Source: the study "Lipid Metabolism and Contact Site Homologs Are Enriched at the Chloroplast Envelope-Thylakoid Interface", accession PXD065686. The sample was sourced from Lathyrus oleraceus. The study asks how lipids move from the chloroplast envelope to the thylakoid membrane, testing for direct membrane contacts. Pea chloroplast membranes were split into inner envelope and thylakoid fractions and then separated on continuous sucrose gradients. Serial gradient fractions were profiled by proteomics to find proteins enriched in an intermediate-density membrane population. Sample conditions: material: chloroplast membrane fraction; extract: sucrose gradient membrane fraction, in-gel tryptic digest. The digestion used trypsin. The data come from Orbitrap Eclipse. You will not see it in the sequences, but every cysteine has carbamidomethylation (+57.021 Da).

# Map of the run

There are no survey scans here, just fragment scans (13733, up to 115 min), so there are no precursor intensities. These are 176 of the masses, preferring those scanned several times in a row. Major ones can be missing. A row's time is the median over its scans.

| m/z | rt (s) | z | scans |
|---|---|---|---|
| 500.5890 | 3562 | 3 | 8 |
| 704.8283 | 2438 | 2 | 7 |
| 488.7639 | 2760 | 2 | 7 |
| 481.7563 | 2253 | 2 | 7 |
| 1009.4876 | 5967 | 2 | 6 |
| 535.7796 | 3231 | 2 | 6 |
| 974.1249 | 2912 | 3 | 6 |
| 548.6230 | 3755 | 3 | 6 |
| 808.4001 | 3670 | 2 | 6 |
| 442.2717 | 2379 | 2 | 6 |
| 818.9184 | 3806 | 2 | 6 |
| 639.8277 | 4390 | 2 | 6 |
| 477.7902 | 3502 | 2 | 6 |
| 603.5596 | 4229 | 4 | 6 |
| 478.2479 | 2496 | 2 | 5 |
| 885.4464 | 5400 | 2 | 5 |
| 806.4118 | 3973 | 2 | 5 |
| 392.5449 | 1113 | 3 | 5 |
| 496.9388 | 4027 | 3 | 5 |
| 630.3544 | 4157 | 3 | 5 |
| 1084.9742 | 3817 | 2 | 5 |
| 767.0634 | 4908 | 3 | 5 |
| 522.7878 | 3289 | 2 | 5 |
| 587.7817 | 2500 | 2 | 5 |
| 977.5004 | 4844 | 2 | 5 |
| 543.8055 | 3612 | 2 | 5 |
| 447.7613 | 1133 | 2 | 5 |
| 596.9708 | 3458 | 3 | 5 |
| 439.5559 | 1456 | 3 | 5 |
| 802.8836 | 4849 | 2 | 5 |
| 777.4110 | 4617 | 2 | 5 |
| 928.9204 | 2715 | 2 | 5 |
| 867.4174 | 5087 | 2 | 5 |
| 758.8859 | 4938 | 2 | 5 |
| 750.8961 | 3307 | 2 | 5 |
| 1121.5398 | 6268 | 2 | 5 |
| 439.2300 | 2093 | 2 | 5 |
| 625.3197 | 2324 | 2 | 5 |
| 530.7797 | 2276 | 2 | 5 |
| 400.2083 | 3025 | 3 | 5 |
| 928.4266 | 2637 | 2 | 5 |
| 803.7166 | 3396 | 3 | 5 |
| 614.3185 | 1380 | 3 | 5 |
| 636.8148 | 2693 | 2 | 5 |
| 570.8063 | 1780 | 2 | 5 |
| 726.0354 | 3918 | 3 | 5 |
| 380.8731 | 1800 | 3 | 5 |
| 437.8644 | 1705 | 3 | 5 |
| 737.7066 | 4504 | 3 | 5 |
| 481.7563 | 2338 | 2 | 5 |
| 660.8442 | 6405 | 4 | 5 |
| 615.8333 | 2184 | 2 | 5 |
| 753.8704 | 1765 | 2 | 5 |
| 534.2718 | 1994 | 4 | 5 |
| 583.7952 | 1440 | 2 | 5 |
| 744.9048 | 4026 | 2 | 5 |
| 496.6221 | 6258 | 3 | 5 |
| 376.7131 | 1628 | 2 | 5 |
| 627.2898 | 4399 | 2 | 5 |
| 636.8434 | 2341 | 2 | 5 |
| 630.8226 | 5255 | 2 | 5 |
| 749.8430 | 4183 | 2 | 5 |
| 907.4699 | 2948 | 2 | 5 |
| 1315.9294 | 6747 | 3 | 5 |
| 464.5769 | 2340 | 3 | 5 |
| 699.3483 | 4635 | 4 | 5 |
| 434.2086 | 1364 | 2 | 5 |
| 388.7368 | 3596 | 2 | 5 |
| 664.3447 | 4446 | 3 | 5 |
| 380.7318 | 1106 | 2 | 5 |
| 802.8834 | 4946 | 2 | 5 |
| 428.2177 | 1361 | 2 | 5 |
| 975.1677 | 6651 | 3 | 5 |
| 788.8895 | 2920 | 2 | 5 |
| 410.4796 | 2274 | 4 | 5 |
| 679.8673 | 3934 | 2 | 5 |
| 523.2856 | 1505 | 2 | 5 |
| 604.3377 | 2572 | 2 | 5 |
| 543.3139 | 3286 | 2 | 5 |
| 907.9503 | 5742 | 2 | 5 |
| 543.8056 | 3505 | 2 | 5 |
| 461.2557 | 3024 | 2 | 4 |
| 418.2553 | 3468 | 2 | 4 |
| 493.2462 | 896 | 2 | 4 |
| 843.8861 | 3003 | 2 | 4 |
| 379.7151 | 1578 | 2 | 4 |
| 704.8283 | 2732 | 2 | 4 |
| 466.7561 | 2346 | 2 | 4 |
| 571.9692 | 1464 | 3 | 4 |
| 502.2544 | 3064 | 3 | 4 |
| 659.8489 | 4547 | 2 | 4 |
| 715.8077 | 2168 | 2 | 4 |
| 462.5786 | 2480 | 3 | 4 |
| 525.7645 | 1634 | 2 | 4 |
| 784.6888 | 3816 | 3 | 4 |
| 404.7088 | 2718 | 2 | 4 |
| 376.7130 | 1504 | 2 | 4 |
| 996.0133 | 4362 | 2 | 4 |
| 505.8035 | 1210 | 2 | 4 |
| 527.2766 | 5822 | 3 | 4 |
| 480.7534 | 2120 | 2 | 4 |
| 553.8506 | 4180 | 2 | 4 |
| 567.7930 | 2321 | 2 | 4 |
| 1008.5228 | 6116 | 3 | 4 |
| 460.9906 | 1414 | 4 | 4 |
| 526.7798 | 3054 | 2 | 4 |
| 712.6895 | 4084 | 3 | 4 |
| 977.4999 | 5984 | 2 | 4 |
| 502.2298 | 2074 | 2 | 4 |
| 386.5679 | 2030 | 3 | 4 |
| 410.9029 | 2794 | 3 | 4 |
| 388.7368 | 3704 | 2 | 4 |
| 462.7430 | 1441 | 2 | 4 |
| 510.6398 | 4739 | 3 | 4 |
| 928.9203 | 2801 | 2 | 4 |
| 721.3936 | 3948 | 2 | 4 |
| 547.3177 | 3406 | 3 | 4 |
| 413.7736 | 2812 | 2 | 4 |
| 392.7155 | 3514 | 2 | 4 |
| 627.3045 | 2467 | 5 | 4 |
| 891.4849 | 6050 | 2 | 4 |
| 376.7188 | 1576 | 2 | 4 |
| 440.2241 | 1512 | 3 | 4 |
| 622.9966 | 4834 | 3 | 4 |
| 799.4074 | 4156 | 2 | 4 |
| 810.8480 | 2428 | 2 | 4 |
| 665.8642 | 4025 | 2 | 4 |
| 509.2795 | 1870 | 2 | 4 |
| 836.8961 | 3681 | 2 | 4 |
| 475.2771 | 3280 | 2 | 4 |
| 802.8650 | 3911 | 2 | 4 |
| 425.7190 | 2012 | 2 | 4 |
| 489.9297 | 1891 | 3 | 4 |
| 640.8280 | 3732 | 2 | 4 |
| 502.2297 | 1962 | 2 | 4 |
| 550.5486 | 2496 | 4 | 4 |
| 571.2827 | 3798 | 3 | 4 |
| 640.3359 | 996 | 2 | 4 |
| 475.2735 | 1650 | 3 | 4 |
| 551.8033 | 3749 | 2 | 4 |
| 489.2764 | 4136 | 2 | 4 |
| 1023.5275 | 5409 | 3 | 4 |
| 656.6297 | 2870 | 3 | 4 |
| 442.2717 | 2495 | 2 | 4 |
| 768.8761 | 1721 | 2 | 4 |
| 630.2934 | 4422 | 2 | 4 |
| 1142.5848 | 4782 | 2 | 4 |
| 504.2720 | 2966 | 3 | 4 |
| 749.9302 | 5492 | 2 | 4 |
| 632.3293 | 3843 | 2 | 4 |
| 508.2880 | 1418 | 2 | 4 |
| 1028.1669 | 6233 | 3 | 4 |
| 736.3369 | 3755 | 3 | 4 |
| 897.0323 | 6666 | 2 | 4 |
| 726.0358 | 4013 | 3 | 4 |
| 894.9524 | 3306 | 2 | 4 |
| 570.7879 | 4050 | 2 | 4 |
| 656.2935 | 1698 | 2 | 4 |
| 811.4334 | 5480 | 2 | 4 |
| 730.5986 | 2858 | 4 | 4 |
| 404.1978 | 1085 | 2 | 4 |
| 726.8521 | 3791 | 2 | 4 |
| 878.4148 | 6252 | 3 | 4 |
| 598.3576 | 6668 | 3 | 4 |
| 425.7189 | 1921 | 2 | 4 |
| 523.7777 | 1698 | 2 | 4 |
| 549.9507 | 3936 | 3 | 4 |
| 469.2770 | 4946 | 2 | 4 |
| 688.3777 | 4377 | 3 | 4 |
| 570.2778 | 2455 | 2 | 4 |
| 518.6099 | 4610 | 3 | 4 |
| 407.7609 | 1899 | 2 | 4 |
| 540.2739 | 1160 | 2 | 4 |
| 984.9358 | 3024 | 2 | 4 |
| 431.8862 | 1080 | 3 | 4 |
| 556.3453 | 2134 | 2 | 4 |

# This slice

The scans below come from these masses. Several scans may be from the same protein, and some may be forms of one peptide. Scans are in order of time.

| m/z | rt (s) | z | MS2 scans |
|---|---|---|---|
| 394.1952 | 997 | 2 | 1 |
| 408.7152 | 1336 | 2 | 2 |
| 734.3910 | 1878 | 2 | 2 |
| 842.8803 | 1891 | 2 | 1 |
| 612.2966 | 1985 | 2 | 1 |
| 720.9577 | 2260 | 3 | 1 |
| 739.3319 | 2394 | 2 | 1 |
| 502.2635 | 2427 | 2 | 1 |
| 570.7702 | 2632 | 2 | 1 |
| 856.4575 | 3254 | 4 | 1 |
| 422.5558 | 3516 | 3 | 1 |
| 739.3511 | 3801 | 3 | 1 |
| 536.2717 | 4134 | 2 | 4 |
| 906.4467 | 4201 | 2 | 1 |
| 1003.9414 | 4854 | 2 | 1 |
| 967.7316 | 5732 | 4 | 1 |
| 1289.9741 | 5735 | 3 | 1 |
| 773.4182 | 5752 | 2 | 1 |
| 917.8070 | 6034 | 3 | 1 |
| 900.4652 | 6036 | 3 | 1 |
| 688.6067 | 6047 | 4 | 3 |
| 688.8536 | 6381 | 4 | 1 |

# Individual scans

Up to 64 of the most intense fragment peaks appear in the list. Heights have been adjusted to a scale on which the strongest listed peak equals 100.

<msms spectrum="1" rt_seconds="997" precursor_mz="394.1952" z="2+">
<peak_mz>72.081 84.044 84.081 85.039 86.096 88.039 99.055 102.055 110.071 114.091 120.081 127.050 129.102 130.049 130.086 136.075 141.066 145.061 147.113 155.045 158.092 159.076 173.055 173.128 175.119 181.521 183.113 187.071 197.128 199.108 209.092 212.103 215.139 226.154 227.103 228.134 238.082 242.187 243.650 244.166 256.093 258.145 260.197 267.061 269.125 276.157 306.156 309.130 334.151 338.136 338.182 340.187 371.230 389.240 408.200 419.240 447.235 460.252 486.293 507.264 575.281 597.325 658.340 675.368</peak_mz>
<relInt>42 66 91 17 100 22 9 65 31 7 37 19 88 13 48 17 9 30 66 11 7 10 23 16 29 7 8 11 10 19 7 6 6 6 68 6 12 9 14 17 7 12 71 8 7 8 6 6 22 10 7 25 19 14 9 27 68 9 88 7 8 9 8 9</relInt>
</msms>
Matches:
* DGEPELK [98%]
Source protein: NAD(P)H dehydrogenase subunit CRR3, chloroplastic (KIW84_061244, A0A9D4W570)
Identified fragments: imm E-H2O at 84.044, imm K-NH3 at 84.081, imm L/I at 86.096, a1 at 88.039, imm E at 102.055, y1-H2O at 129.102, y1-NH3 at 130.086, a2 at 145.061, y1 at 147.113, b2-H2O at 155.045, b2 at 173.055, y2-H2O at 242.187, y4²⁺ at 243.650, y2 at 260.197, PEL internal at 340.187, y3-H2O at 371.230, y3 at 389.240, y4 at 486.293, y5-H2O at 597.325

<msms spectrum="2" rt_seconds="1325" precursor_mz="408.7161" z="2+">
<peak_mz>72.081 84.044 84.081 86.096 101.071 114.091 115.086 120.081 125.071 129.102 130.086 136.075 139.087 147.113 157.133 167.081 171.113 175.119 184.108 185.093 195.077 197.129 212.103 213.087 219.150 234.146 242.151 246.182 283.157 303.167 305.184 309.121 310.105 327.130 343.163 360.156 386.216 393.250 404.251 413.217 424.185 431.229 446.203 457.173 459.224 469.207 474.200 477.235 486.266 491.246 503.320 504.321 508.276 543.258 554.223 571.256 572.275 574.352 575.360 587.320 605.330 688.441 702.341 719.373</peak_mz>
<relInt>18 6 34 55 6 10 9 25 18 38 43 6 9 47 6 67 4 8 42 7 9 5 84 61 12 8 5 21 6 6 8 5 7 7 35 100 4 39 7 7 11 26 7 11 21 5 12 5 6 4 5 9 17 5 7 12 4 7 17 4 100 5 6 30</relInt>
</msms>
Matches:
* PNPDFVK [99%]
Source protein: Rhodanese-like domain-containing protein 9 (KIW84_032379, A0A9D5AYL7)
Identified fragments: imm V at 72.081, imm K-NH3 at 84.081, imm F at 120.081, y1-H2O at 129.102, y1-NH3 at 130.086, y1 at 147.113, a2 at 184.108, PD-CO internal at 185.093, b2-NH3 at 195.077, b2 at 212.103, PD internal at 213.087, y2 at 246.182, y5²⁺ at 303.167, NPD internal at 327.130, PDF internal at 360.156, y3 at 393.250, b4 at 424.185, PDFV internal at 459.224, NPDF internal at 474.200, y4-NH3 at 491.246, y4 at 508.276, a5 at 543.258, b5-NH3 at 554.223, b5 at 571.256, y5-H2O at 587.320, y5 at 605.330, y6-NH3 at 702.341, y6 at 719.373

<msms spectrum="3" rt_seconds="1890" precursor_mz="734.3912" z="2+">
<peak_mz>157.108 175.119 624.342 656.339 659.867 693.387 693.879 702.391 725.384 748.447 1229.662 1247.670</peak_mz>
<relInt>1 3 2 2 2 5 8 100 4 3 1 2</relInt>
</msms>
Matches:
* RPPQPSIM[+15.9949]QIER [60%]
Source protein: NAD(P)H dehydrogenase subunit CRR3, chloroplastic (KIW84_061244, A0A9D4W570), if the peptide is right
Identified fragments: y1-H2O at 157.108, y1 at 175.119, y11-CH4SO²⁺ at 624.342, y11²⁺ at 656.339, prec-CH4SO²⁺ at 702.391, prec-H2O²⁺ at 725.384, b11-CH4SO at 1229.662, y11-CH4SO at 1247.670

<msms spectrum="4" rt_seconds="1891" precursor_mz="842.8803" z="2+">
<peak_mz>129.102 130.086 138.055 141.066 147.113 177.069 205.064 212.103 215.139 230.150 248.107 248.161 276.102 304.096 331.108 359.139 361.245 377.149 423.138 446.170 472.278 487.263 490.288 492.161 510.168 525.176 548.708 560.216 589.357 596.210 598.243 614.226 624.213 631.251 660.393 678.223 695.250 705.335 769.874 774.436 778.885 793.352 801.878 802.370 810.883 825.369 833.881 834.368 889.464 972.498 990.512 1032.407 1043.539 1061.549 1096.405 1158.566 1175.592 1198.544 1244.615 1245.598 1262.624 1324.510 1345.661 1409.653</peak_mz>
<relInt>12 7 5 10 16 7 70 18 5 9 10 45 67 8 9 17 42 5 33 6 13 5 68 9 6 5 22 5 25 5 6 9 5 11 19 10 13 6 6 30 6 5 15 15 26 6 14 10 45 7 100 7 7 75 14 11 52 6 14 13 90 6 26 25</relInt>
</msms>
Matches:
* M[+15.9949]GAM[+15.9949]SNATDNAVELTK [99%]
Source protein: ATP synthase gamma chain, chloroplastic (KIW84_054941, A0A9D5AJ54)
Identified fragments: y1-H2O at 129.102, y1-NH3 at 130.086, b2-CH4SO at 141.066, y1 at 147.113, a2 at 177.069, b2 at 205.064, b3-CH4SO at 212.103, LT internal at 215.139, y2-H2O at 230.150, a3 at 248.107, y2 at 248.161, b3 at 276.102, b4-CH4SO at 359.139, y3 at 361.245, b4 at 423.138, b5-CH4SO at 446.170, y4-H2O at 472.278, y4 at 490.288, b5-H2O at 492.161, b5 at 510.168, b6-CH4SO at 560.216, y5 at 589.357, b6 at 624.213, b7-CH4SO at 631.251, y6 at 660.393, b7-NH3 at 678.223, b7 at 695.250, y13²⁺ at 705.335, y7 at 774.436, prec-CH4SO²⁺ at 810.883, prec-H2O²⁺ at 833.881, prec-NH3²⁺ at 834.368, y8 at 889.464, y9-H2O at 972.498, y9 at 990.512, b11-CH4SO at 1032.407, y10-H2O at 1043.539, y10 at 1061.549, b11 at 1096.405, y11-NH3 at 1158.566, y11 at 1175.592, y12-H2O at 1244.615, y12-NH3 at 1245.598, y12 at 1262.624, b13 at 1324.510, y13-CH4SO at 1345.661, y13 at 1409.653

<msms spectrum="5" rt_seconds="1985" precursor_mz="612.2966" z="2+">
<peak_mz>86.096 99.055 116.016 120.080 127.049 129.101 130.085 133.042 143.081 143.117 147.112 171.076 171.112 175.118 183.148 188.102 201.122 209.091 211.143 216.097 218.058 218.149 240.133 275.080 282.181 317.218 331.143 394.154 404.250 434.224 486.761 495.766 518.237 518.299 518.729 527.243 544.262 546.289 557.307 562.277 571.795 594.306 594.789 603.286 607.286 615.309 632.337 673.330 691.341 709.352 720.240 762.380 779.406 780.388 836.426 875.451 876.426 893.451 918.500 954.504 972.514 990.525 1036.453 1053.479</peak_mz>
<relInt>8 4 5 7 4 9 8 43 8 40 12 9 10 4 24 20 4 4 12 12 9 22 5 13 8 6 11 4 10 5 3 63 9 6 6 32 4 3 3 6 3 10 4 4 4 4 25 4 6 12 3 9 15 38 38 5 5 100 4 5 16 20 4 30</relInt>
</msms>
Matches:
* GLCGGFNNSVAK [99%]
Source protein: ATP synthase gamma chain, chloroplastic (KIW84_054941, A0A9D5AJ54)
Identified fragments: imm L/I at 86.096, imm F at 120.080, y1-H2O at 129.101, y1-NH3 at 130.085, imm C(cam) at 133.042, a2 at 143.117, y1 at 147.112, b2 at 171.112, y2-NH3 at 201.122, CG internal at 218.058, y2 at 218.149, CGG internal at 275.080, y3 at 317.218, b3 at 331.143, y4 at 404.250, y10-H2O²⁺ at 518.237, y5 at 518.299, y10-NH3²⁺ at 518.729, y10²⁺ at 527.243, prec-H2O²⁺ at 603.286, y6-NH3 at 615.309, y6 at 632.337, y7-NH3 at 762.380, y7 at 779.406, y8 at 836.426, y9-NH3 at 876.426, y9 at 893.451, y10-NH3 at 1036.453, y10 at 1053.479

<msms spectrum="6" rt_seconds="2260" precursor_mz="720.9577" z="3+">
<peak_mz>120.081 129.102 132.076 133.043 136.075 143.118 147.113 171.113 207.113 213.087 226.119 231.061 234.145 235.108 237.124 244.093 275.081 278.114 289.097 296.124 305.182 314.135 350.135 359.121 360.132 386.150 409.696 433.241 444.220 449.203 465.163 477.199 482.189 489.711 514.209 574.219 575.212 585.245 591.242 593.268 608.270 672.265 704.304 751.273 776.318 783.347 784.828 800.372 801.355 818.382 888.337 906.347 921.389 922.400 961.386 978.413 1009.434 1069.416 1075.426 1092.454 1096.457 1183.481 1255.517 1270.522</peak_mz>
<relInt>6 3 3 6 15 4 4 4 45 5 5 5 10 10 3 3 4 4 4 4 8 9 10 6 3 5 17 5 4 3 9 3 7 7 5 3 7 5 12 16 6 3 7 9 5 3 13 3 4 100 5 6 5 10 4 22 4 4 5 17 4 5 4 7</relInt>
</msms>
Matches:
* SFDDQPDTYNCPQCQASK [99%]
Source protein: Rubredoxin family protein (KIW84_025499, A0A9D4YKM3)
Identified fragments: imm F at 120.081, y1-H2O at 129.102, imm C(cam) at 133.043, imm Y at 136.075, y1 at 147.113, a2 at 207.113, PD internal at 213.087, QP internal at 226.119, DD internal at 231.061, y2 at 234.145, b2 at 235.108, DQ internal at 244.093, NC internal at 275.081, YN internal at 278.114, QC internal at 289.097, PDT-H2O internal at 296.124, y3 at 305.182, PDT internal at 314.135, b3 at 350.135, DDQ internal at 359.121, CQA internal at 360.132, CPQ internal at 386.150, y7²⁺ at 409.696, y4 at 433.241, b4 at 465.163, PDTY internal at 477.199, y8²⁺ at 489.711, PQCQ internal at 514.209, b5-H2O at 575.212, PQCQA internal at 585.245, PDTYN internal at 591.242, y5 at 593.268, b6-H2O at 672.265, y6-NH3 at 704.304, PDTYNC internal at 751.273, y13-NH3²⁺ at 776.318, y13²⁺ at 784.828, y7-H2O at 800.372, y7-NH3 at 801.355, y7 at 818.382, b8-H2O at 888.337, b8 at 906.347, y8-NH3 at 961.386, y8 at 978.413, b9 at 1069.416, y9-NH3 at 1075.426, y9 at 1092.454, y10 at 1255.517

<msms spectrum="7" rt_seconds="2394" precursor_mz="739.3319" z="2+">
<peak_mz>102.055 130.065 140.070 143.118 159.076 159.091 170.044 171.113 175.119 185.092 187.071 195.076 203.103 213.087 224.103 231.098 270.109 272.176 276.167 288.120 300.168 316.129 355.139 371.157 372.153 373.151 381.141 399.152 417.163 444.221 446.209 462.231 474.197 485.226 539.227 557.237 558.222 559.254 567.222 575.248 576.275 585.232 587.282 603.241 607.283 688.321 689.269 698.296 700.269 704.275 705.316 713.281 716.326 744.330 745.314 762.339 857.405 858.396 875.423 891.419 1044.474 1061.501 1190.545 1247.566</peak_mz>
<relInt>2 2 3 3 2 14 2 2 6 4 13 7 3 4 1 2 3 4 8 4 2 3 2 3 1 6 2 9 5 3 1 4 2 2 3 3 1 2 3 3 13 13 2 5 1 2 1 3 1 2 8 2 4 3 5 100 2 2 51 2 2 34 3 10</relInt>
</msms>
Matches:
* ETGEWLGENGETR [99%]
Source protein: NAD(P)H dehydrogenase subunit CRR3, chloroplastic (KIW84_061244, A0A9D4W570)
Identified fragments: a1 at 102.055, LG-CO internal at 143.118, TG internal at 159.076, imm W at 159.091, LG internal at 171.113, y1 at 175.119, GE internal at 187.071, a2 at 203.103, b2-H2O at 213.087, b2 at 231.098, b3-H2O at 270.109, WL-CO internal at 272.176, y2 at 276.167, b3 at 288.120, WL internal at 300.168, EW internal at 316.129, GEW-H2O internal at 355.139, GEW internal at 373.151, b4-H2O at 399.152, b4 at 417.163, y4-H2O at 444.221, y4 at 462.231, TGEW internal at 474.197, a5 at 575.248, y5 at 576.275, b5-H2O at 585.232, b5 at 603.241, y6 at 705.316, b6 at 716.326, y7-H2O at 744.330, y7-NH3 at 745.314, y7 at 762.339, y8-H2O at 857.405, y8-NH3 at 858.396, y8 at 875.423, y9-NH3 at 1044.474, y9 at 1061.501, y10 at 1190.545, y11 at 1247.566

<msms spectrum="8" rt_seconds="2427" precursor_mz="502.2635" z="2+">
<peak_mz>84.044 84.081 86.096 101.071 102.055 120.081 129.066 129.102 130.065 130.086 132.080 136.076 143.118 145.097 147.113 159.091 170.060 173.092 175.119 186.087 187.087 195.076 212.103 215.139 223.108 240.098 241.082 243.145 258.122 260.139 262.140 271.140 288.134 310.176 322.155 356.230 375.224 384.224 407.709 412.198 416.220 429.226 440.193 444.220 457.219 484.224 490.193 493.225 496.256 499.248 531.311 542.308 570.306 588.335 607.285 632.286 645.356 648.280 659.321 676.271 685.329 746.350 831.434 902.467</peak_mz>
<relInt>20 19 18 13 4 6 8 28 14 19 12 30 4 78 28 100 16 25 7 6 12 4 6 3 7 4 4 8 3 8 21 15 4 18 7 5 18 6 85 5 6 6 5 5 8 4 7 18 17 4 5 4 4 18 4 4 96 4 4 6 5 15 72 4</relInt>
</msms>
Matches:
* TAWGGGVIDK [99%]
Source protein: GYF domain-containing protein (KIW84_076767, A0A9D4VXE0)
Identified fragments: imm K-NH3 at 84.081, imm L/I at 86.096, y1-H2O at 129.102, y1-NH3 at 130.086, a2 at 145.097, y1 at 147.113, imm W at 159.091, b2 at 173.092, AW internal at 258.122, y2 at 262.140, GGGV internal at 271.140, y3 at 375.224, y8-NH3²⁺ at 407.709, y8²⁺ at 416.220, y5 at 531.311, y6 at 588.335, y7 at 645.356, y8 at 831.434, y9 at 902.467

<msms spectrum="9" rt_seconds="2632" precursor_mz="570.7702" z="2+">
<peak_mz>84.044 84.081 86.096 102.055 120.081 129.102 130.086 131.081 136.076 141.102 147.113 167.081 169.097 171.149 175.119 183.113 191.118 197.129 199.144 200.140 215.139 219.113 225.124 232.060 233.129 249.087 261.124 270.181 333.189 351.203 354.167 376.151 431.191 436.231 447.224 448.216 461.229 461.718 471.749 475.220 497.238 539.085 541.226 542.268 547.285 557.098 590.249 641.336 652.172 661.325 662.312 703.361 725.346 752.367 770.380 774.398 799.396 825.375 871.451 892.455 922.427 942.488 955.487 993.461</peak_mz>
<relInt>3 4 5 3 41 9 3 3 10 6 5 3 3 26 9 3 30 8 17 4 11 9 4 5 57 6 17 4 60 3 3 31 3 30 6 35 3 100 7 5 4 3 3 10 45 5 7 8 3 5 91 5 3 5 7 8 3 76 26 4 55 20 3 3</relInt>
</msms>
Matches:
* FAPYDVN[+0.9840]TGR [99%]
Source protein: Rubredoxin family protein (KIW84_025499, A0A9D4YKM3)
Identified fragments: imm F at 120.081, imm Y at 136.076, AP-CO internal at 141.102, AP internal at 169.097, y1 at 175.119, a2 at 191.118, b2 at 219.113, PY-CO internal at 233.129, PY internal at 261.124, y3 at 333.189, PYD internal at 376.151, y4-NH3 at 431.191, y4 at 448.216, y8²⁺ at 461.718, PYDV internal at 475.220, y9²⁺ at 497.238, y5 at 547.285, PYDVN[+0.9840] internal at 590.249, y6 at 662.312, y7 at 825.375, y8 at 922.427, y9 at 993.461

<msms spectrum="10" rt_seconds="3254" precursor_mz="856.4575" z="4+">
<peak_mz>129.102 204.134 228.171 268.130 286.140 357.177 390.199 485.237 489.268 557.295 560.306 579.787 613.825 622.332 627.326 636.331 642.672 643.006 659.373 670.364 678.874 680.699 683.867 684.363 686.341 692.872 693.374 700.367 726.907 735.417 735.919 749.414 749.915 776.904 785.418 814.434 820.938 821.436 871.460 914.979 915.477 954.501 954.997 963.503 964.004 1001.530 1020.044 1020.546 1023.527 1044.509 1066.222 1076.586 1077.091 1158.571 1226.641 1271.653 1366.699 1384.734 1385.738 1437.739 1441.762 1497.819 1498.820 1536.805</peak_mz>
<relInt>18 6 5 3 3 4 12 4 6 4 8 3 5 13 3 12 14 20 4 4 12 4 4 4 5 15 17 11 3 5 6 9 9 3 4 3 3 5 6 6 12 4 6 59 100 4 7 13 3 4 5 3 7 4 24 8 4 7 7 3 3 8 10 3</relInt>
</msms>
Matches:
* VKEAEEKTEGGILLPSTAQSKPQGGEVVAVGEGK [99%]
Source protein: 20 kDa chaperonin, chloroplastic (KIW84_013778, A0A9D5GY82)
Identified fragments: y1-H2O at 129.102, y2 at 204.134, b2 at 228.171, PST-H2O internal at 268.130, PST internal at 286.140, EGGI internal at 357.177, y4 at 390.199, PSTAQ internal at 485.237, y5 at 489.268, b5 at 557.295, y6 at 560.306, b11²⁺ at 579.787, y13²⁺ at 613.825, b12-H2O²⁺ at 627.326, b12²⁺ at 636.331, y20³⁺ at 642.672, y20³⁺+i at 643.006, y7 at 659.373, b13-H2O²⁺ at 683.867, b13-NH3²⁺ at 684.363, b6 at 686.341, b13²⁺ at 692.872, b13²⁺+i at 693.374, b14²⁺ at 749.414, b14²⁺+i at 749.915, y16-NH3²⁺ at 776.904, y16²⁺ at 785.418, b7 at 814.434, y17²⁺ at 820.938, y17²⁺+i at 821.436, y18²⁺ at 871.460, y19²⁺ at 914.979, b8 at 915.477, y20-H2O²⁺ at 954.501, y20-NH3²⁺ at 954.997, y20²⁺ at 963.503, y20²⁺+i at 964.004, y11 at 1001.530, y21²⁺ at 1020.044, y21²⁺+i at 1020.546, y22²⁺ at 1076.586, b11 at 1158.571, y13 at 1226.641, b12 at 1271.653, b13 at 1384.734, b13+i at 1385.738, y15 at 1441.762, b14 at 1497.819, b14+i at 1498.820

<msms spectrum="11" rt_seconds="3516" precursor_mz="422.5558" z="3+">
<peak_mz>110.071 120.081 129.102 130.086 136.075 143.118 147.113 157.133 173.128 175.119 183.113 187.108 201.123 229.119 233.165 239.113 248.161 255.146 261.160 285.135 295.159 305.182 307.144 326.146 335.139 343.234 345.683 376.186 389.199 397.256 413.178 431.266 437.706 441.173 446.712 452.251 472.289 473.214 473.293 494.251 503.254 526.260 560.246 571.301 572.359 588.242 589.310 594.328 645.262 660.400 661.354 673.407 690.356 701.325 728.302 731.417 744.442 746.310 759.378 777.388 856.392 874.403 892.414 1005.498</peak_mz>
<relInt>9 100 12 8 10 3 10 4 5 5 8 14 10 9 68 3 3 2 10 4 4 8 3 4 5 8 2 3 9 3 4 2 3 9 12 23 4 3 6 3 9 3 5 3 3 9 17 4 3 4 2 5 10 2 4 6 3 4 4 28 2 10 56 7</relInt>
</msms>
Matches:
* LFLDSTHFGTK [99%]
Source protein: NAD(P)H-quinone oxidoreductase subunit 5, chloroplastic (ndhF, A0A0F6NGE6)
Identified fragments: imm H at 110.071, imm F at 120.081, y1-H2O at 129.102, y1-NH3 at 130.086, y1 at 147.113, LD-CO internal at 201.123, LD internal at 229.119, a2 at 233.165, TH internal at 239.113, y2 at 248.161, b2 at 261.160, HF internal at 285.135, y5²⁺ at 295.159, y3 at 305.182, STH internal at 326.146, y6²⁺ at 345.683, FLD internal at 376.186, y7²⁺ at 389.199, y8-H2O²⁺ at 437.706, DSTH internal at 441.173, y8²⁺ at 446.712, y4 at 452.251, STHF internal at 473.214, y9-H2O²⁺ at 494.251, y9²⁺ at 503.254, y5-H2O at 571.301, y5 at 589.310, y6 at 690.356, y7-H2O at 759.378, y7 at 777.388, y8-H2O at 874.403, y8 at 892.414, y9 at 1005.498

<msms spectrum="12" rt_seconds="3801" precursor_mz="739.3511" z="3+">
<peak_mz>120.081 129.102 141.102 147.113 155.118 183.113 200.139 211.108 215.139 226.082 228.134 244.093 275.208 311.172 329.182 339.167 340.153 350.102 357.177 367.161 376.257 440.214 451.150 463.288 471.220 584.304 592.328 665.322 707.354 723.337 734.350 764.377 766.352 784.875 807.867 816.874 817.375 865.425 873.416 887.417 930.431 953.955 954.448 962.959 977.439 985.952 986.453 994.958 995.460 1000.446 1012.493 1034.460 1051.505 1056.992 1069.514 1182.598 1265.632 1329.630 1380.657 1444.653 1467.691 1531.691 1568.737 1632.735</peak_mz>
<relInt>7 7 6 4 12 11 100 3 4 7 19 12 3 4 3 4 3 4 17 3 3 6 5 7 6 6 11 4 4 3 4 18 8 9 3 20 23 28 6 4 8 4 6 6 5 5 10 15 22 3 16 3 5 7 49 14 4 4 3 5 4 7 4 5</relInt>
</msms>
Matches:
* NIENITSDM[+15.9949]LGFTGDESTKK [99%]
Source protein: Protein TRIGALACTOSYLDIACYLGLYCEROL 2 (KIW84_020685, A0A9D5B2Y1)
Identified fragments: imm F at 120.081, y1-H2O at 129.102, y1 at 147.113, a2 at 200.139, b2-NH3 at 211.108, IT internal at 215.139, EN-H2O internal at 226.082, b2 at 228.134, EN internal at 244.093, y2 at 275.208, a3 at 329.182, b3-H2O at 339.167, b3-NH3 at 340.153, SDM[+15.9949] internal at 350.102, b3 at 357.177, y3 at 376.257, TSDM[+15.9949] internal at 451.150, y4 at 463.288, b4 at 471.220, b5 at 584.304, y5 at 592.328, y12²⁺ at 665.322, y6 at 707.354, y14-CH4SO²⁺ at 734.350, y7 at 764.377, y14²⁺ at 766.352, y15-CH4SO²⁺ at 784.875, y15-H2O²⁺ at 807.867, y15²⁺ at 816.874, y15²⁺+i at 817.375, y8 at 865.425, y16²⁺ at 873.416, b8 at 887.417, y17²⁺ at 930.431, y18-CH4SO²⁺ at 962.959, y18-H2O²⁺ at 985.952, y18-NH3²⁺ at 986.453, y18²⁺ at 994.958, y9-NH3 at 995.460, y9 at 1012.493, y19²⁺ at 1051.505, y10 at 1069.514, y11 at 1182.598, y12-CH4SO at 1265.632, y12 at 1329.630, y13-CH4SO at 1380.657, y13 at 1444.653, y14-CH4SO at 1467.691, y14 at 1531.691, y15-CH4SO at 1568.737, y15 at 1632.735

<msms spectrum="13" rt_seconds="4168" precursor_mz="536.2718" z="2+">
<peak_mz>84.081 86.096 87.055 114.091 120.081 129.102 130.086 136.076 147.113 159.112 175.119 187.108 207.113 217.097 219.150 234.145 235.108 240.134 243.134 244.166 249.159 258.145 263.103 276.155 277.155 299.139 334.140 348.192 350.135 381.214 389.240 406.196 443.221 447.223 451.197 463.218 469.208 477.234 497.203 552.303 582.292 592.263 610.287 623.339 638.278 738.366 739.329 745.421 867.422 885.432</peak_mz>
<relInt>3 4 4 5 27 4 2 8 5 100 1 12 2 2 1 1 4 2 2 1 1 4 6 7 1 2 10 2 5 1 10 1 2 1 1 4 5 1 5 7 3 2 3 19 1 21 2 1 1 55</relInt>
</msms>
Matches: unknown

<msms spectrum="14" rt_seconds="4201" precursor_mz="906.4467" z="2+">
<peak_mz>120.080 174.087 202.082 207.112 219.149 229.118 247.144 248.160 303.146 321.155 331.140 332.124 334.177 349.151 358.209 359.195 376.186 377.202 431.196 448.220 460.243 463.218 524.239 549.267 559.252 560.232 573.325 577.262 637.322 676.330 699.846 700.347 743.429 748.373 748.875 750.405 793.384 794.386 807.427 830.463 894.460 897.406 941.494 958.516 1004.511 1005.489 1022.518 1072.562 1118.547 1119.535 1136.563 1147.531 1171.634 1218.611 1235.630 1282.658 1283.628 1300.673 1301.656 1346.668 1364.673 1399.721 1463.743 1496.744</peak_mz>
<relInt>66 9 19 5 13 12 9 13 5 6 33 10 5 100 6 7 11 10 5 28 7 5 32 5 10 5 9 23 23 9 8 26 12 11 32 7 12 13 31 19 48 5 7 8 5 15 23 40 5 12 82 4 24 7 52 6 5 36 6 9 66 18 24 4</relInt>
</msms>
Matches:
* NSFVEVNQSGLLM[+15.9949]ETK [99%]
Source protein: Protein TRIGALACTOSYLDIACYLGLYCEROL 2 (KIW84_020685, A0A9D5B2Y1)
Identified fragments: imm F at 120.080, a2 at 174.087, b2 at 202.082, FV-CO internal at 219.149, VE internal at 229.118, FV internal at 247.144, y2 at 248.160, a3 at 321.155, b3-H2O at 331.140, b3-NH3 at 332.124, SFV internal at 334.177, b3 at 349.151, y3-H2O at 359.195, FVE internal at 376.186, y3 at 377.202, b4-NH3 at 431.196, b4 at 448.220, y4-CH4SO at 460.243, SFVE internal at 463.218, y4 at 524.239, a5 at 549.267, b5-H2O at 559.252, b5-NH3 at 560.232, y5-CH4SO at 573.325, b5 at 577.262, y5 at 637.322, b6 at 676.330, y7-CH4SO at 743.429, y6 at 750.405, y7 at 807.427, y8-CH4SO at 830.463, y8 at 894.460, y9-CH4SO at 958.516, y9-H2O at 1004.511, y9-NH3 at 1005.489, y9 at 1022.518, y10-CH4SO at 1072.562, y10-H2O at 1118.547, y10-NH3 at 1119.535, y10 at 1136.563, y11-CH4SO at 1171.634, y11-NH3 at 1218.611, y11 at 1235.630, y12-CH4SO at 1300.673, y12-H2O at 1346.668, y12 at 1364.673, y13 at 1463.743

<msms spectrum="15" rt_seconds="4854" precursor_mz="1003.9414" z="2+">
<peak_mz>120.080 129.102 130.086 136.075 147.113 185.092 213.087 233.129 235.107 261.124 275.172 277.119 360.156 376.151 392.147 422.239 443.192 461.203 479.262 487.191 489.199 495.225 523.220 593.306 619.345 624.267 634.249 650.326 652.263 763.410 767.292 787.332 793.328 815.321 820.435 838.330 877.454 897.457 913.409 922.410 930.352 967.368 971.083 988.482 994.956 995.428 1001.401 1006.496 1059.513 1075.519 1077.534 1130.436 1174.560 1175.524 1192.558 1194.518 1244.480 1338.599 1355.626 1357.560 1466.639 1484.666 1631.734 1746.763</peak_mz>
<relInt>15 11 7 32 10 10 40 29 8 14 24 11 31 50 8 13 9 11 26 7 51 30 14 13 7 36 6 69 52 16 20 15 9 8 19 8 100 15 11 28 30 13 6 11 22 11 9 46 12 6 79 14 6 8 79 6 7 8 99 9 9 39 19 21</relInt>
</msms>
Matches:
* YPDFEYDAEGGIGNGFGAK [99%]
Source protein: Uncharacterized protein (KIW84_013052, A0A9D5GXH4)
Identified fragments: imm F at 120.080, y1-H2O at 129.102, y1-NH3 at 130.086, imm Y at 136.075, y1 at 147.113, PD-CO internal at 185.092, PD internal at 213.087, a2 at 233.129, b2 at 261.124, y3 at 275.172, FE internal at 277.119, PDF internal at 360.156, b3 at 376.151, DFE internal at 392.147, y4 at 422.239, y5 at 479.262, PDFE internal at 489.199, a4 at 495.225, b4 at 523.220, y6 at 593.306, a5 at 624.267, b5-H2O at 634.249, y7 at 650.326, b5 at 652.263, y8 at 763.410, PDFEYD internal at 767.292, a6 at 787.332, b6 at 815.321, y9 at 820.435, y10 at 877.454, y18-H2O²⁺ at 913.409, y18²⁺ at 922.410, b7 at 930.352, y11-H2O at 988.482, prec-NH3²⁺ at 995.428, y11 at 1006.496, y12 at 1077.534, b9 at 1130.436, y13-H2O at 1174.560, y13-NH3 at 1175.524, y13 at 1192.558, b11 at 1244.480, y14-NH3 at 1338.599, y14 at 1355.626, b12 at 1357.560, y15 at 1484.666, y16 at 1631.734, y17 at 1746.763

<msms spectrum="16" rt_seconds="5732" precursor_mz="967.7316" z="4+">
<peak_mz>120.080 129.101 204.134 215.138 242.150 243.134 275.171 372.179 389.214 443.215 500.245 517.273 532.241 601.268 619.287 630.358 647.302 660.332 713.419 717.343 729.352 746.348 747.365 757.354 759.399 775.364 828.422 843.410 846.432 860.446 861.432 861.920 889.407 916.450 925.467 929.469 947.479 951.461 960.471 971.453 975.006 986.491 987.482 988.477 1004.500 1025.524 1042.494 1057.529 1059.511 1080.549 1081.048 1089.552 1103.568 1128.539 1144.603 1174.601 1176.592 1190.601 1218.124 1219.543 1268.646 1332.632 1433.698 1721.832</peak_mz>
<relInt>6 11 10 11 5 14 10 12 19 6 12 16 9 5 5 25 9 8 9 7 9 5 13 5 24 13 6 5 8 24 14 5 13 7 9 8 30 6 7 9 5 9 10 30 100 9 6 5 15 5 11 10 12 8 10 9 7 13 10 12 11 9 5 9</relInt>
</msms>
Matches:
* LEEAGFQNVACITSGLQTVKPGTFESVGSTELQNAGK [99%]
Source protein: Rhodanese-like domain-containing protein 9 (KIW84_032379, A0A9D5AYL7)
Identified fragments: imm F at 120.080, y1-H2O at 129.101, y2 at 204.134, a2 at 215.138, LQ internal at 242.150, b2 at 243.134, y3 at 275.171, b3 at 372.179, y4 at 389.214, b4 at 443.215, y5-NH3 at 500.245, y5 at 517.273, PGTFE internal at 532.241, y6 at 630.358, b6 at 647.302, y13²⁺ at 660.332, a7 at 747.365, b7-H2O at 757.354, y7 at 759.399, b7 at 775.364, y8-NH3 at 843.410, y8 at 860.446, y17²⁺ at 861.432, b8 at 889.407, y18²⁺ at 925.467, y9-H2O at 929.469, y9 at 947.479, b9-NH3 at 971.453, y19²⁺ at 975.006, y10-H2O at 986.491, y10-NH3 at 987.482, b9 at 988.477, y10 at 1004.500, y20²⁺ at 1025.524, b10-NH3 at 1042.494, b10 at 1059.511, y21-H2O²⁺ at 1080.549, y21-NH3²⁺ at 1081.048, y21²⁺ at 1089.552, y11 at 1103.568, y23²⁺ at 1174.601, y12 at 1190.601, y24²⁺ at 1218.124, b11 at 1219.543, y25²⁺ at 1268.646, b12 at 1332.632, y17 at 1721.832

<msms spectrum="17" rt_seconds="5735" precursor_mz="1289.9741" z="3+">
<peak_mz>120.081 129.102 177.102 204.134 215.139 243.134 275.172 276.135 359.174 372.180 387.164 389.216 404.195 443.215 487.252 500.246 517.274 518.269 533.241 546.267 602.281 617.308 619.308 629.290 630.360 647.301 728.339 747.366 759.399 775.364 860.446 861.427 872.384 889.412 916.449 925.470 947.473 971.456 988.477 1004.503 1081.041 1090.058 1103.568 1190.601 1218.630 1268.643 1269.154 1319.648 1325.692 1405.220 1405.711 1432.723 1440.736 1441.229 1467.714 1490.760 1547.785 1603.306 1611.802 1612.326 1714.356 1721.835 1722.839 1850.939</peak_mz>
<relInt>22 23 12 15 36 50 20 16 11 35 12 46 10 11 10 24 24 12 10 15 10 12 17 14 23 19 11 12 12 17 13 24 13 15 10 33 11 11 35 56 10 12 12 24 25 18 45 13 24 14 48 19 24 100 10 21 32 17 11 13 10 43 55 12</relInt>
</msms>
The same neutral mass as scan 16, at another charge and at about the same time. The peaks in common include that scan's y9, y10, y11, y12, y17, y17²⁺, y18²⁺ and y25²⁺.
Matches:
* LEEAGFQNVACITSGLQTVKPGTFESVGSTELQNAGK [99%]
Source protein: Rhodanese-like domain-containing protein 9 (KIW84_032379, A0A9D5AYL7)
Identified fragments: imm F at 120.081, y1-H2O at 129.102, y2 at 204.134, a2 at 215.139, b2 at 243.134, y3 at 275.172, FQ internal at 276.135, b3 at 372.180, y4 at 389.216, AGFQ internal at 404.195, b4 at 443.215, y5-NH3 at 500.246, y5 at 517.274, a6 at 619.308, b6-H2O at 629.290, y6 at 630.360, b6 at 647.301, a7 at 747.366, y7 at 759.399, b7 at 775.364, y8 at 860.446, y17²⁺ at 861.427, b8-NH3 at 872.384, b8 at 889.412, y18²⁺ at 925.470, y9 at 947.473, b9-NH3 at 971.456, b9 at 988.477, y10 at 1004.503, y21-NH3²⁺ at 1081.041, y11 at 1103.568, y12 at 1190.601, y25²⁺ at 1268.643, y25²⁺+i at 1269.154, y13 at 1319.648, y27²⁺ at 1405.220, b27²⁺ at 1432.723, y28²⁺ at 1440.736, y17 at 1721.835, y17+i at 1722.839

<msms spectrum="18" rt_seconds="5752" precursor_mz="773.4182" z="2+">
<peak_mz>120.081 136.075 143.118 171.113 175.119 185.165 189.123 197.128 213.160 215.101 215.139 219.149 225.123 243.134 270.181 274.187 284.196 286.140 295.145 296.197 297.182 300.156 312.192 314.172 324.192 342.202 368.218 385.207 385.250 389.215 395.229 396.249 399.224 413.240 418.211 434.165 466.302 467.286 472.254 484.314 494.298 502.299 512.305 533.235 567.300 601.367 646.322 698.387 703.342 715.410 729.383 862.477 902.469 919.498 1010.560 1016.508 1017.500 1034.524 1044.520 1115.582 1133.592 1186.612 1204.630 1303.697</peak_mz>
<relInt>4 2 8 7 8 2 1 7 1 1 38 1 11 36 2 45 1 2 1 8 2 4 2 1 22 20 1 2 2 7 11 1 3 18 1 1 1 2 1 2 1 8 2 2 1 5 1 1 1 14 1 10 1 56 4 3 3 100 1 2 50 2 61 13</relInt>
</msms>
Matches:
* ELVAVN[+0.9840]GFNVLDVR [99%]
Source protein: Rhodanese-like domain-containing protein 9 (KIW84_032379, A0A9D5AYL7)
Identified fragments: imm F at 120.081, VA-CO internal at 143.118, VA internal at 171.113, y1 at 175.119, LV-CO internal at 185.165, LV internal at 213.160, VN[+0.9840] internal at 215.101, a2 at 215.139, b2-H2O at 225.123, b2 at 243.134, VAV internal at 270.181, y2 at 274.187, LVA internal at 284.196, AVN[+0.9840] internal at 286.140, b3-H2O at 324.192, b3 at 342.202, VAVN[+0.9840] internal at 385.207, y3 at 389.215, b4-H2O at 395.229, b4 at 413.240, GFNV internal at 418.211, N[+0.9840]GFN internal at 434.165, a5 at 484.314, b5-H2O at 494.298, y4 at 502.299, b5 at 512.305, y10²⁺ at 567.300, y5 at 601.367, y6-NH3 at 698.387, y6 at 715.410, y7 at 862.477, y8-NH3 at 902.469, y8 at 919.498, y9-H2O at 1016.508, y9-NH3 at 1017.500, y9 at 1034.524, y10-H2O at 1115.582, y10 at 1133.592, y11-H2O at 1186.612, y11 at 1204.630, y12 at 1303.697

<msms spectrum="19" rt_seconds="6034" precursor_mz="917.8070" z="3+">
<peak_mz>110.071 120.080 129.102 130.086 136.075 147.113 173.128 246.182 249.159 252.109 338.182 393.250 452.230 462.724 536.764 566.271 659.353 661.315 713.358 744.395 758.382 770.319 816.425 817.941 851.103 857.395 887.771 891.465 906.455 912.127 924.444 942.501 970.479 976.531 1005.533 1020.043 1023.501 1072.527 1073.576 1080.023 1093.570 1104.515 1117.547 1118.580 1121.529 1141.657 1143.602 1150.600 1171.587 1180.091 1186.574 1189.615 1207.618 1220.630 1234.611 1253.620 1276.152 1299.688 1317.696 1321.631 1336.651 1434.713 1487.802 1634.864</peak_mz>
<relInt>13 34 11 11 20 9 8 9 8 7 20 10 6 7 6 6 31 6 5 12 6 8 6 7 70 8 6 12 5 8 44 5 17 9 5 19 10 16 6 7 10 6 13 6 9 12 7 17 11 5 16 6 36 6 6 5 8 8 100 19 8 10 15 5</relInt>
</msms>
Relative to scan 2, this peptide measures about 1934.98 Da heavier. The peaks in common include scan 2's y1, y2 and y3.
Matches:
* TVHNNFSGLFFGIPFTRPNPDFVK [99%]
Source protein: Rhodanese-like domain-containing protein 9 (KIW84_032379, A0A9D5AYL7)
Identified fragments: imm H at 110.071, imm F at 120.080, y1-H2O at 129.102, y1-NH3 at 130.086, y1 at 147.113, a2 at 173.128, y2 at 246.182, HN internal at 252.109, b3 at 338.182, y3 at 393.250, b4 at 452.230, b5 at 566.271, y11²⁺ at 659.353, b12²⁺ at 661.315, y13²⁺ at 744.395, y7 at 816.425, y14²⁺ at 817.941, y22³⁺ at 851.103, b8 at 857.395, y15²⁺ at 891.465, prec-NH3³⁺ at 912.127, b9 at 970.479, y17²⁺ at 976.531, y18²⁺ at 1020.043, y9 at 1073.576, y19²⁺ at 1093.570, b10 at 1117.547, y20²⁺ at 1150.600, b21-NH3²⁺ at 1171.587, b21²⁺ at 1180.091, y21²⁺ at 1207.618, y10 at 1220.630, b22²⁺ at 1253.620, y22²⁺ at 1276.152, y11-H2O at 1299.688, y11 at 1317.696, b12 at 1321.631, b13 at 1434.713, y13 at 1487.802, y14 at 1634.864

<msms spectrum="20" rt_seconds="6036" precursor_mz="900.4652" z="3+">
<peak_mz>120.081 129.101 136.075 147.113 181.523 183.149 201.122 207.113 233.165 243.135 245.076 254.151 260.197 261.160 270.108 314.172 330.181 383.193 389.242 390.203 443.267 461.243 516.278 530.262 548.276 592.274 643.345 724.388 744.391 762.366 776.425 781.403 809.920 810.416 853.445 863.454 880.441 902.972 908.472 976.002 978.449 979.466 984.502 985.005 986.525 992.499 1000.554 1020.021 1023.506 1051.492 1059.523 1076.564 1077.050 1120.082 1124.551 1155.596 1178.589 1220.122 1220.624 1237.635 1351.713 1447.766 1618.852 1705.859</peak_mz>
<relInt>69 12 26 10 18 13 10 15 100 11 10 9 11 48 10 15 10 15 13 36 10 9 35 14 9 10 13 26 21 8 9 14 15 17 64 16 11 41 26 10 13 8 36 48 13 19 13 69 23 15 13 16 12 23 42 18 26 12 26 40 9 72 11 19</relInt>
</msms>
Matches:
* FLEASIAYVSGNPILTDKEFDELK [99%]
Source protein: PGR5-like protein 1A (KIW84_025290, A0A9D4YIU0)
Identified fragments: imm F at 120.081, y1-H2O at 129.101, imm Y at 136.075, y1 at 147.113, SI internal at 201.122, a2 at 233.165, LE internal at 243.135, DE internal at 245.076, y2 at 260.197, b2 at 261.160, LEA internal at 314.172, y3 at 389.242, b3 at 390.203, b4 at 461.243, b5-H2O at 530.262, b5 at 548.276, b6-H2O at 643.345, y12²⁺ at 724.388, y6-H2O at 762.366, y13²⁺ at 781.403, y14²⁺ at 809.920, y14²⁺+i at 810.416, y15²⁺ at 853.445, y16²⁺ at 902.972, y7 at 908.472, y17-NH3²⁺ at 976.002, y17²⁺ at 984.502, y17²⁺+i at 985.005, y18²⁺ at 1020.021, y8 at 1023.506, y19²⁺ at 1076.564, y20²⁺ at 1120.082, y9 at 1124.551, y21²⁺ at 1155.596, y22²⁺ at 1220.122, y22²⁺+i at 1220.624, y10 at 1237.635, y12 at 1447.766, y14 at 1618.852, y15 at 1705.859

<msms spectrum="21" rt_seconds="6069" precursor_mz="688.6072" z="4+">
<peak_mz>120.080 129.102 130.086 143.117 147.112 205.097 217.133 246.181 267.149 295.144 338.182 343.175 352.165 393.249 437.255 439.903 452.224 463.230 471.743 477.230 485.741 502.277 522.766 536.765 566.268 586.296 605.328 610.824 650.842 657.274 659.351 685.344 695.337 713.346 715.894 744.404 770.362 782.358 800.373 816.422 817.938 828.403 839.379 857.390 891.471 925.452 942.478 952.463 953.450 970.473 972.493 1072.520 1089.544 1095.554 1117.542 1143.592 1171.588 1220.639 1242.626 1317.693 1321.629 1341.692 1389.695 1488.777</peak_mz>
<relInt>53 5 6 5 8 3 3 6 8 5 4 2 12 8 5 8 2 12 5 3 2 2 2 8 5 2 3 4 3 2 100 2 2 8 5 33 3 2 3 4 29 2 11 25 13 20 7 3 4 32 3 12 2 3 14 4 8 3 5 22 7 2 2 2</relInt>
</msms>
The same neutral mass as scan 19, in a different charge state. Shared peaks include scan 19's y3, y7, y10, y11, y11²⁺, y13²⁺, y14²⁺ and y15²⁺.
Matches:
* TVHNNFSGLFFGIPFTRPNPDFVK [99%]
Source protein: Rhodanese-like domain-containing protein 9 (KIW84_032379, A0A9D5AYL7)
Identified fragments: imm F at 120.080, y1-H2O at 129.102, y1-NH3 at 130.086, y1 at 147.112, FG internal at 205.097, y2 at 246.181, FF-CO internal at 267.149, FF internal at 295.144, b3 at 338.182, FFG internal at 352.165, y3 at 393.249, y11³⁺ at 439.903, b4 at 452.224, b9-NH3²⁺ at 477.230, b9²⁺ at 485.741, PFTR internal at 502.277, b5 at 566.268, y5 at 605.328, y10²⁺ at 610.824, y11-NH3²⁺ at 650.842, y11²⁺ at 659.351, y12²⁺ at 715.894, y13²⁺ at 744.404, b7-H2O at 782.358, b7 at 800.373, y7 at 816.422, y14²⁺ at 817.938, b8-H2O at 839.379, b8 at 857.390, y15²⁺ at 891.471, a9 at 942.478, b9-H2O at 952.463, b9-NH3 at 953.450, b9 at 970.473, a10 at 1089.544, b10 at 1117.542, y10 at 1220.639, y11 at 1317.693, b12 at 1321.629

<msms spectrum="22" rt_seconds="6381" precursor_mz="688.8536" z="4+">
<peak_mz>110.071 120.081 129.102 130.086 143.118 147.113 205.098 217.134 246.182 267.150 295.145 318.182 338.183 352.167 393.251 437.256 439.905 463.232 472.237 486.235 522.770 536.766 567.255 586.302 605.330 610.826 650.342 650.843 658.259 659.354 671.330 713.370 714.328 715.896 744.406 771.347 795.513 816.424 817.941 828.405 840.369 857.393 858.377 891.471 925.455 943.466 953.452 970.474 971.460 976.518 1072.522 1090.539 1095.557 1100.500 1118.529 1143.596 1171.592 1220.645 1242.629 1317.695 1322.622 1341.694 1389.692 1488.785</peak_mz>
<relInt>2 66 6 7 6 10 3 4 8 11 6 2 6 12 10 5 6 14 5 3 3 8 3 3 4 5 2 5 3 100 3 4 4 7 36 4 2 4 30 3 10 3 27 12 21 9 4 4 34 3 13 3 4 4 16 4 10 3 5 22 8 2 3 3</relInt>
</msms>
Relative to scan 21, this peptide measures about 0.99 Da heavier. The peaks in common include scan 21's y10²⁺, y11, y11²⁺, y11³⁺, y12²⁺, y13²⁺, y14²⁺ and y15²⁺. Moved by the same mass, divided by the ion's charge: that scan's b5 to 567.255, b8 to 858.377, b9 to 971.460, b9²⁺ to 486.235, b10 to 1118.529.
Matches:
* TVHNN[+0.9840]FSGLFFGIPFTRPNPDFVK [50%]
* TVHN[+0.9840]NFSGLFFGIPFTRPNPDFVK [45%]
Source protein: Rhodanese-like domain-containing protein 9 (KIW84_032379, A0A9D5AYL7)
Identified fragments (best match): imm H at 110.071, imm F at 120.081, y1-H2O at 129.102, y1-NH3 at 130.086, y1 at 147.113, FG internal at 205.098, y2 at 246.182, FF-CO internal at 267.150, FF internal at 295.145, GLF internal at 318.182, b3 at 338.183, FFG internal at 352.167, y3 at 393.251, y11³⁺ at 439.905, b9²⁺ at 486.235, b5 at 567.255, y5 at 605.330, y10²⁺ at 610.826, y11-H2O²⁺ at 650.342, y11-NH3²⁺ at 650.843, y11²⁺ at 659.354, PFTRPN internal at 713.370, b6 at 714.328, y12²⁺ at 715.896, y13²⁺ at 744.406, y7 at 816.424, y14²⁺ at 817.941, b8-H2O at 840.369, b8 at 858.377, y15²⁺ at 891.471, a9 at 943.466, b9-H2O at 953.452, b9 at 971.460, a10 at 1090.539, b10 at 1118.529, y10 at 1220.645, y11 at 1317.695, b12 at 1322.622

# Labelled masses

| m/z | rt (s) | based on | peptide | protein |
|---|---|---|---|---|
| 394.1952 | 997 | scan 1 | DGEPELK | NAD(P)H dehydrogenase subunit CRR3, chloroplastic (A0A9D4W570) |
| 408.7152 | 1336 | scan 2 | PNPDFVK | Rhodanese-like domain-containing protein 9 (A0A9D5AYL7) |
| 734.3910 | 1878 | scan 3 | RPPQPSIM[+15.9949]QIER (uncertain) | NAD(P)H dehydrogenase subunit CRR3, chloroplastic (A0A9D4W570), if the peptide is right |
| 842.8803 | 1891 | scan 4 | M[+15.9949]GAM[+15.9949]SNATDNAVELTK | ATP synthase gamma chain, chloroplastic (A0A9D5AJ54) |
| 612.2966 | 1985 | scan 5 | GLCGGFNNSVAK | ATP synthase gamma chain, chloroplastic (A0A9D5AJ54) |
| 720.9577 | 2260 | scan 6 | SFDDQPDTYNCPQCQASK | Rubredoxin family protein (A0A9D4YKM3) |
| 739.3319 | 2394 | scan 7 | ETGEWLGENGETR | NAD(P)H dehydrogenase subunit CRR3, chloroplastic (A0A9D4W570) |
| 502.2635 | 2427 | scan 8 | TAWGGGVIDK | GYF domain-containing protein (A0A9D4VXE0) |
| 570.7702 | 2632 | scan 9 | FAPYDVN[+0.9840]TGR | Rubredoxin family protein (A0A9D4YKM3) |
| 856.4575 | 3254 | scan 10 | VKEAEEKTEGGILLPSTAQSKPQGGEVVAVGEGK | 20 kDa chaperonin, chloroplastic (A0A9D5GY82) |
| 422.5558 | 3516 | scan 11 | LFLDSTHFGTK | ndhF |
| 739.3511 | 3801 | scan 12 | NIENITSDM[+15.9949]LGFTGDESTKK | Protein TRIGALACTOSYLDIACYLGLYCEROL 2 (A0A9D5B2Y1) |
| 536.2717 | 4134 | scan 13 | unlabelled | - |
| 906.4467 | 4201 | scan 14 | NSFVEVNQSGLLM[+15.9949]ETK | Protein TRIGALACTOSYLDIACYLGLYCEROL 2 (A0A9D5B2Y1) |
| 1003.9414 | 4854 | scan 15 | YPDFEYDAEGGIGNGFGAK | Uncharacterized protein (A0A9D5GXH4) |
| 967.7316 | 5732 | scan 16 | LEEAGFQNVACITSGLQTVKPGTFESVGSTELQNAGK | Rhodanese-like domain-containing protein 9 (A0A9D5AYL7) |
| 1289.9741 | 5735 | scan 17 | LEEAGFQNVACITSGLQTVKPGTFESVGSTELQNAGK | Rhodanese-like domain-containing protein 9 (A0A9D5AYL7) |
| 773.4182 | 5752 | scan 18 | ELVAVN[+0.9840]GFNVLDVR | Rhodanese-like domain-containing protein 9 (A0A9D5AYL7) |
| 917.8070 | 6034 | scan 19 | TVHNNFSGLFFGIPFTRPNPDFVK | Rhodanese-like domain-containing protein 9 (A0A9D5AYL7) |
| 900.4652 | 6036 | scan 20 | FLEASIAYVSGNPILTDKEFDELK | PGR5-like protein 1A (A0A9D4YIU0) |
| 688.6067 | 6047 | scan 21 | TVHNNFSGLFFGIPFTRPNPDFVK | Rhodanese-like domain-containing protein 9 (A0A9D5AYL7) |
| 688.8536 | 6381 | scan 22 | TVHNN[+0.9840]FSGLFFGIPFTRPNPDFVK (site uncertain) | Rhodanese-like domain-containing protein 9 (A0A9D5AYL7) |

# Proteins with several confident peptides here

- Scans 1 and 7: 2 peptides of NAD(P)H dehydrogenase subunit CRR3, chloroplastic (KIW84_061244, A0A9D4W570). These scans cover residues 109-115 and 145-157 of its 204 residues. Scan 3 may belong here too.
- Scans 2, 16, 17, 18, 19, 21 and 22: 4 peptides of Rhodanese-like domain-containing protein 9 (KIW84_032379, A0A9D5AYL7). These scans cover residues 57-70, 104-127 and 156-192 of its 234 residues.
- Scans 4 and 5: 2 peptides of ATP synthase gamma chain, chloroplastic (KIW84_054941, A0A9D5AJ54). These scans cover residues 119-130 and 311-326 of its 358 residues.
- Scans 6 and 9: 2 peptides of Rubredoxin family protein (KIW84_025499, A0A9D4YKM3). These scans cover residues 203-220 and 223-232 of its 264 residues.
- Scans 12 and 14: 2 peptides of Protein TRIGALACTOSYLDIACYLGLYCEROL 2 (KIW84_020685, A0A9D5B2Y1). These scans cover residues 184-199 and 350-369 of its 387 residues.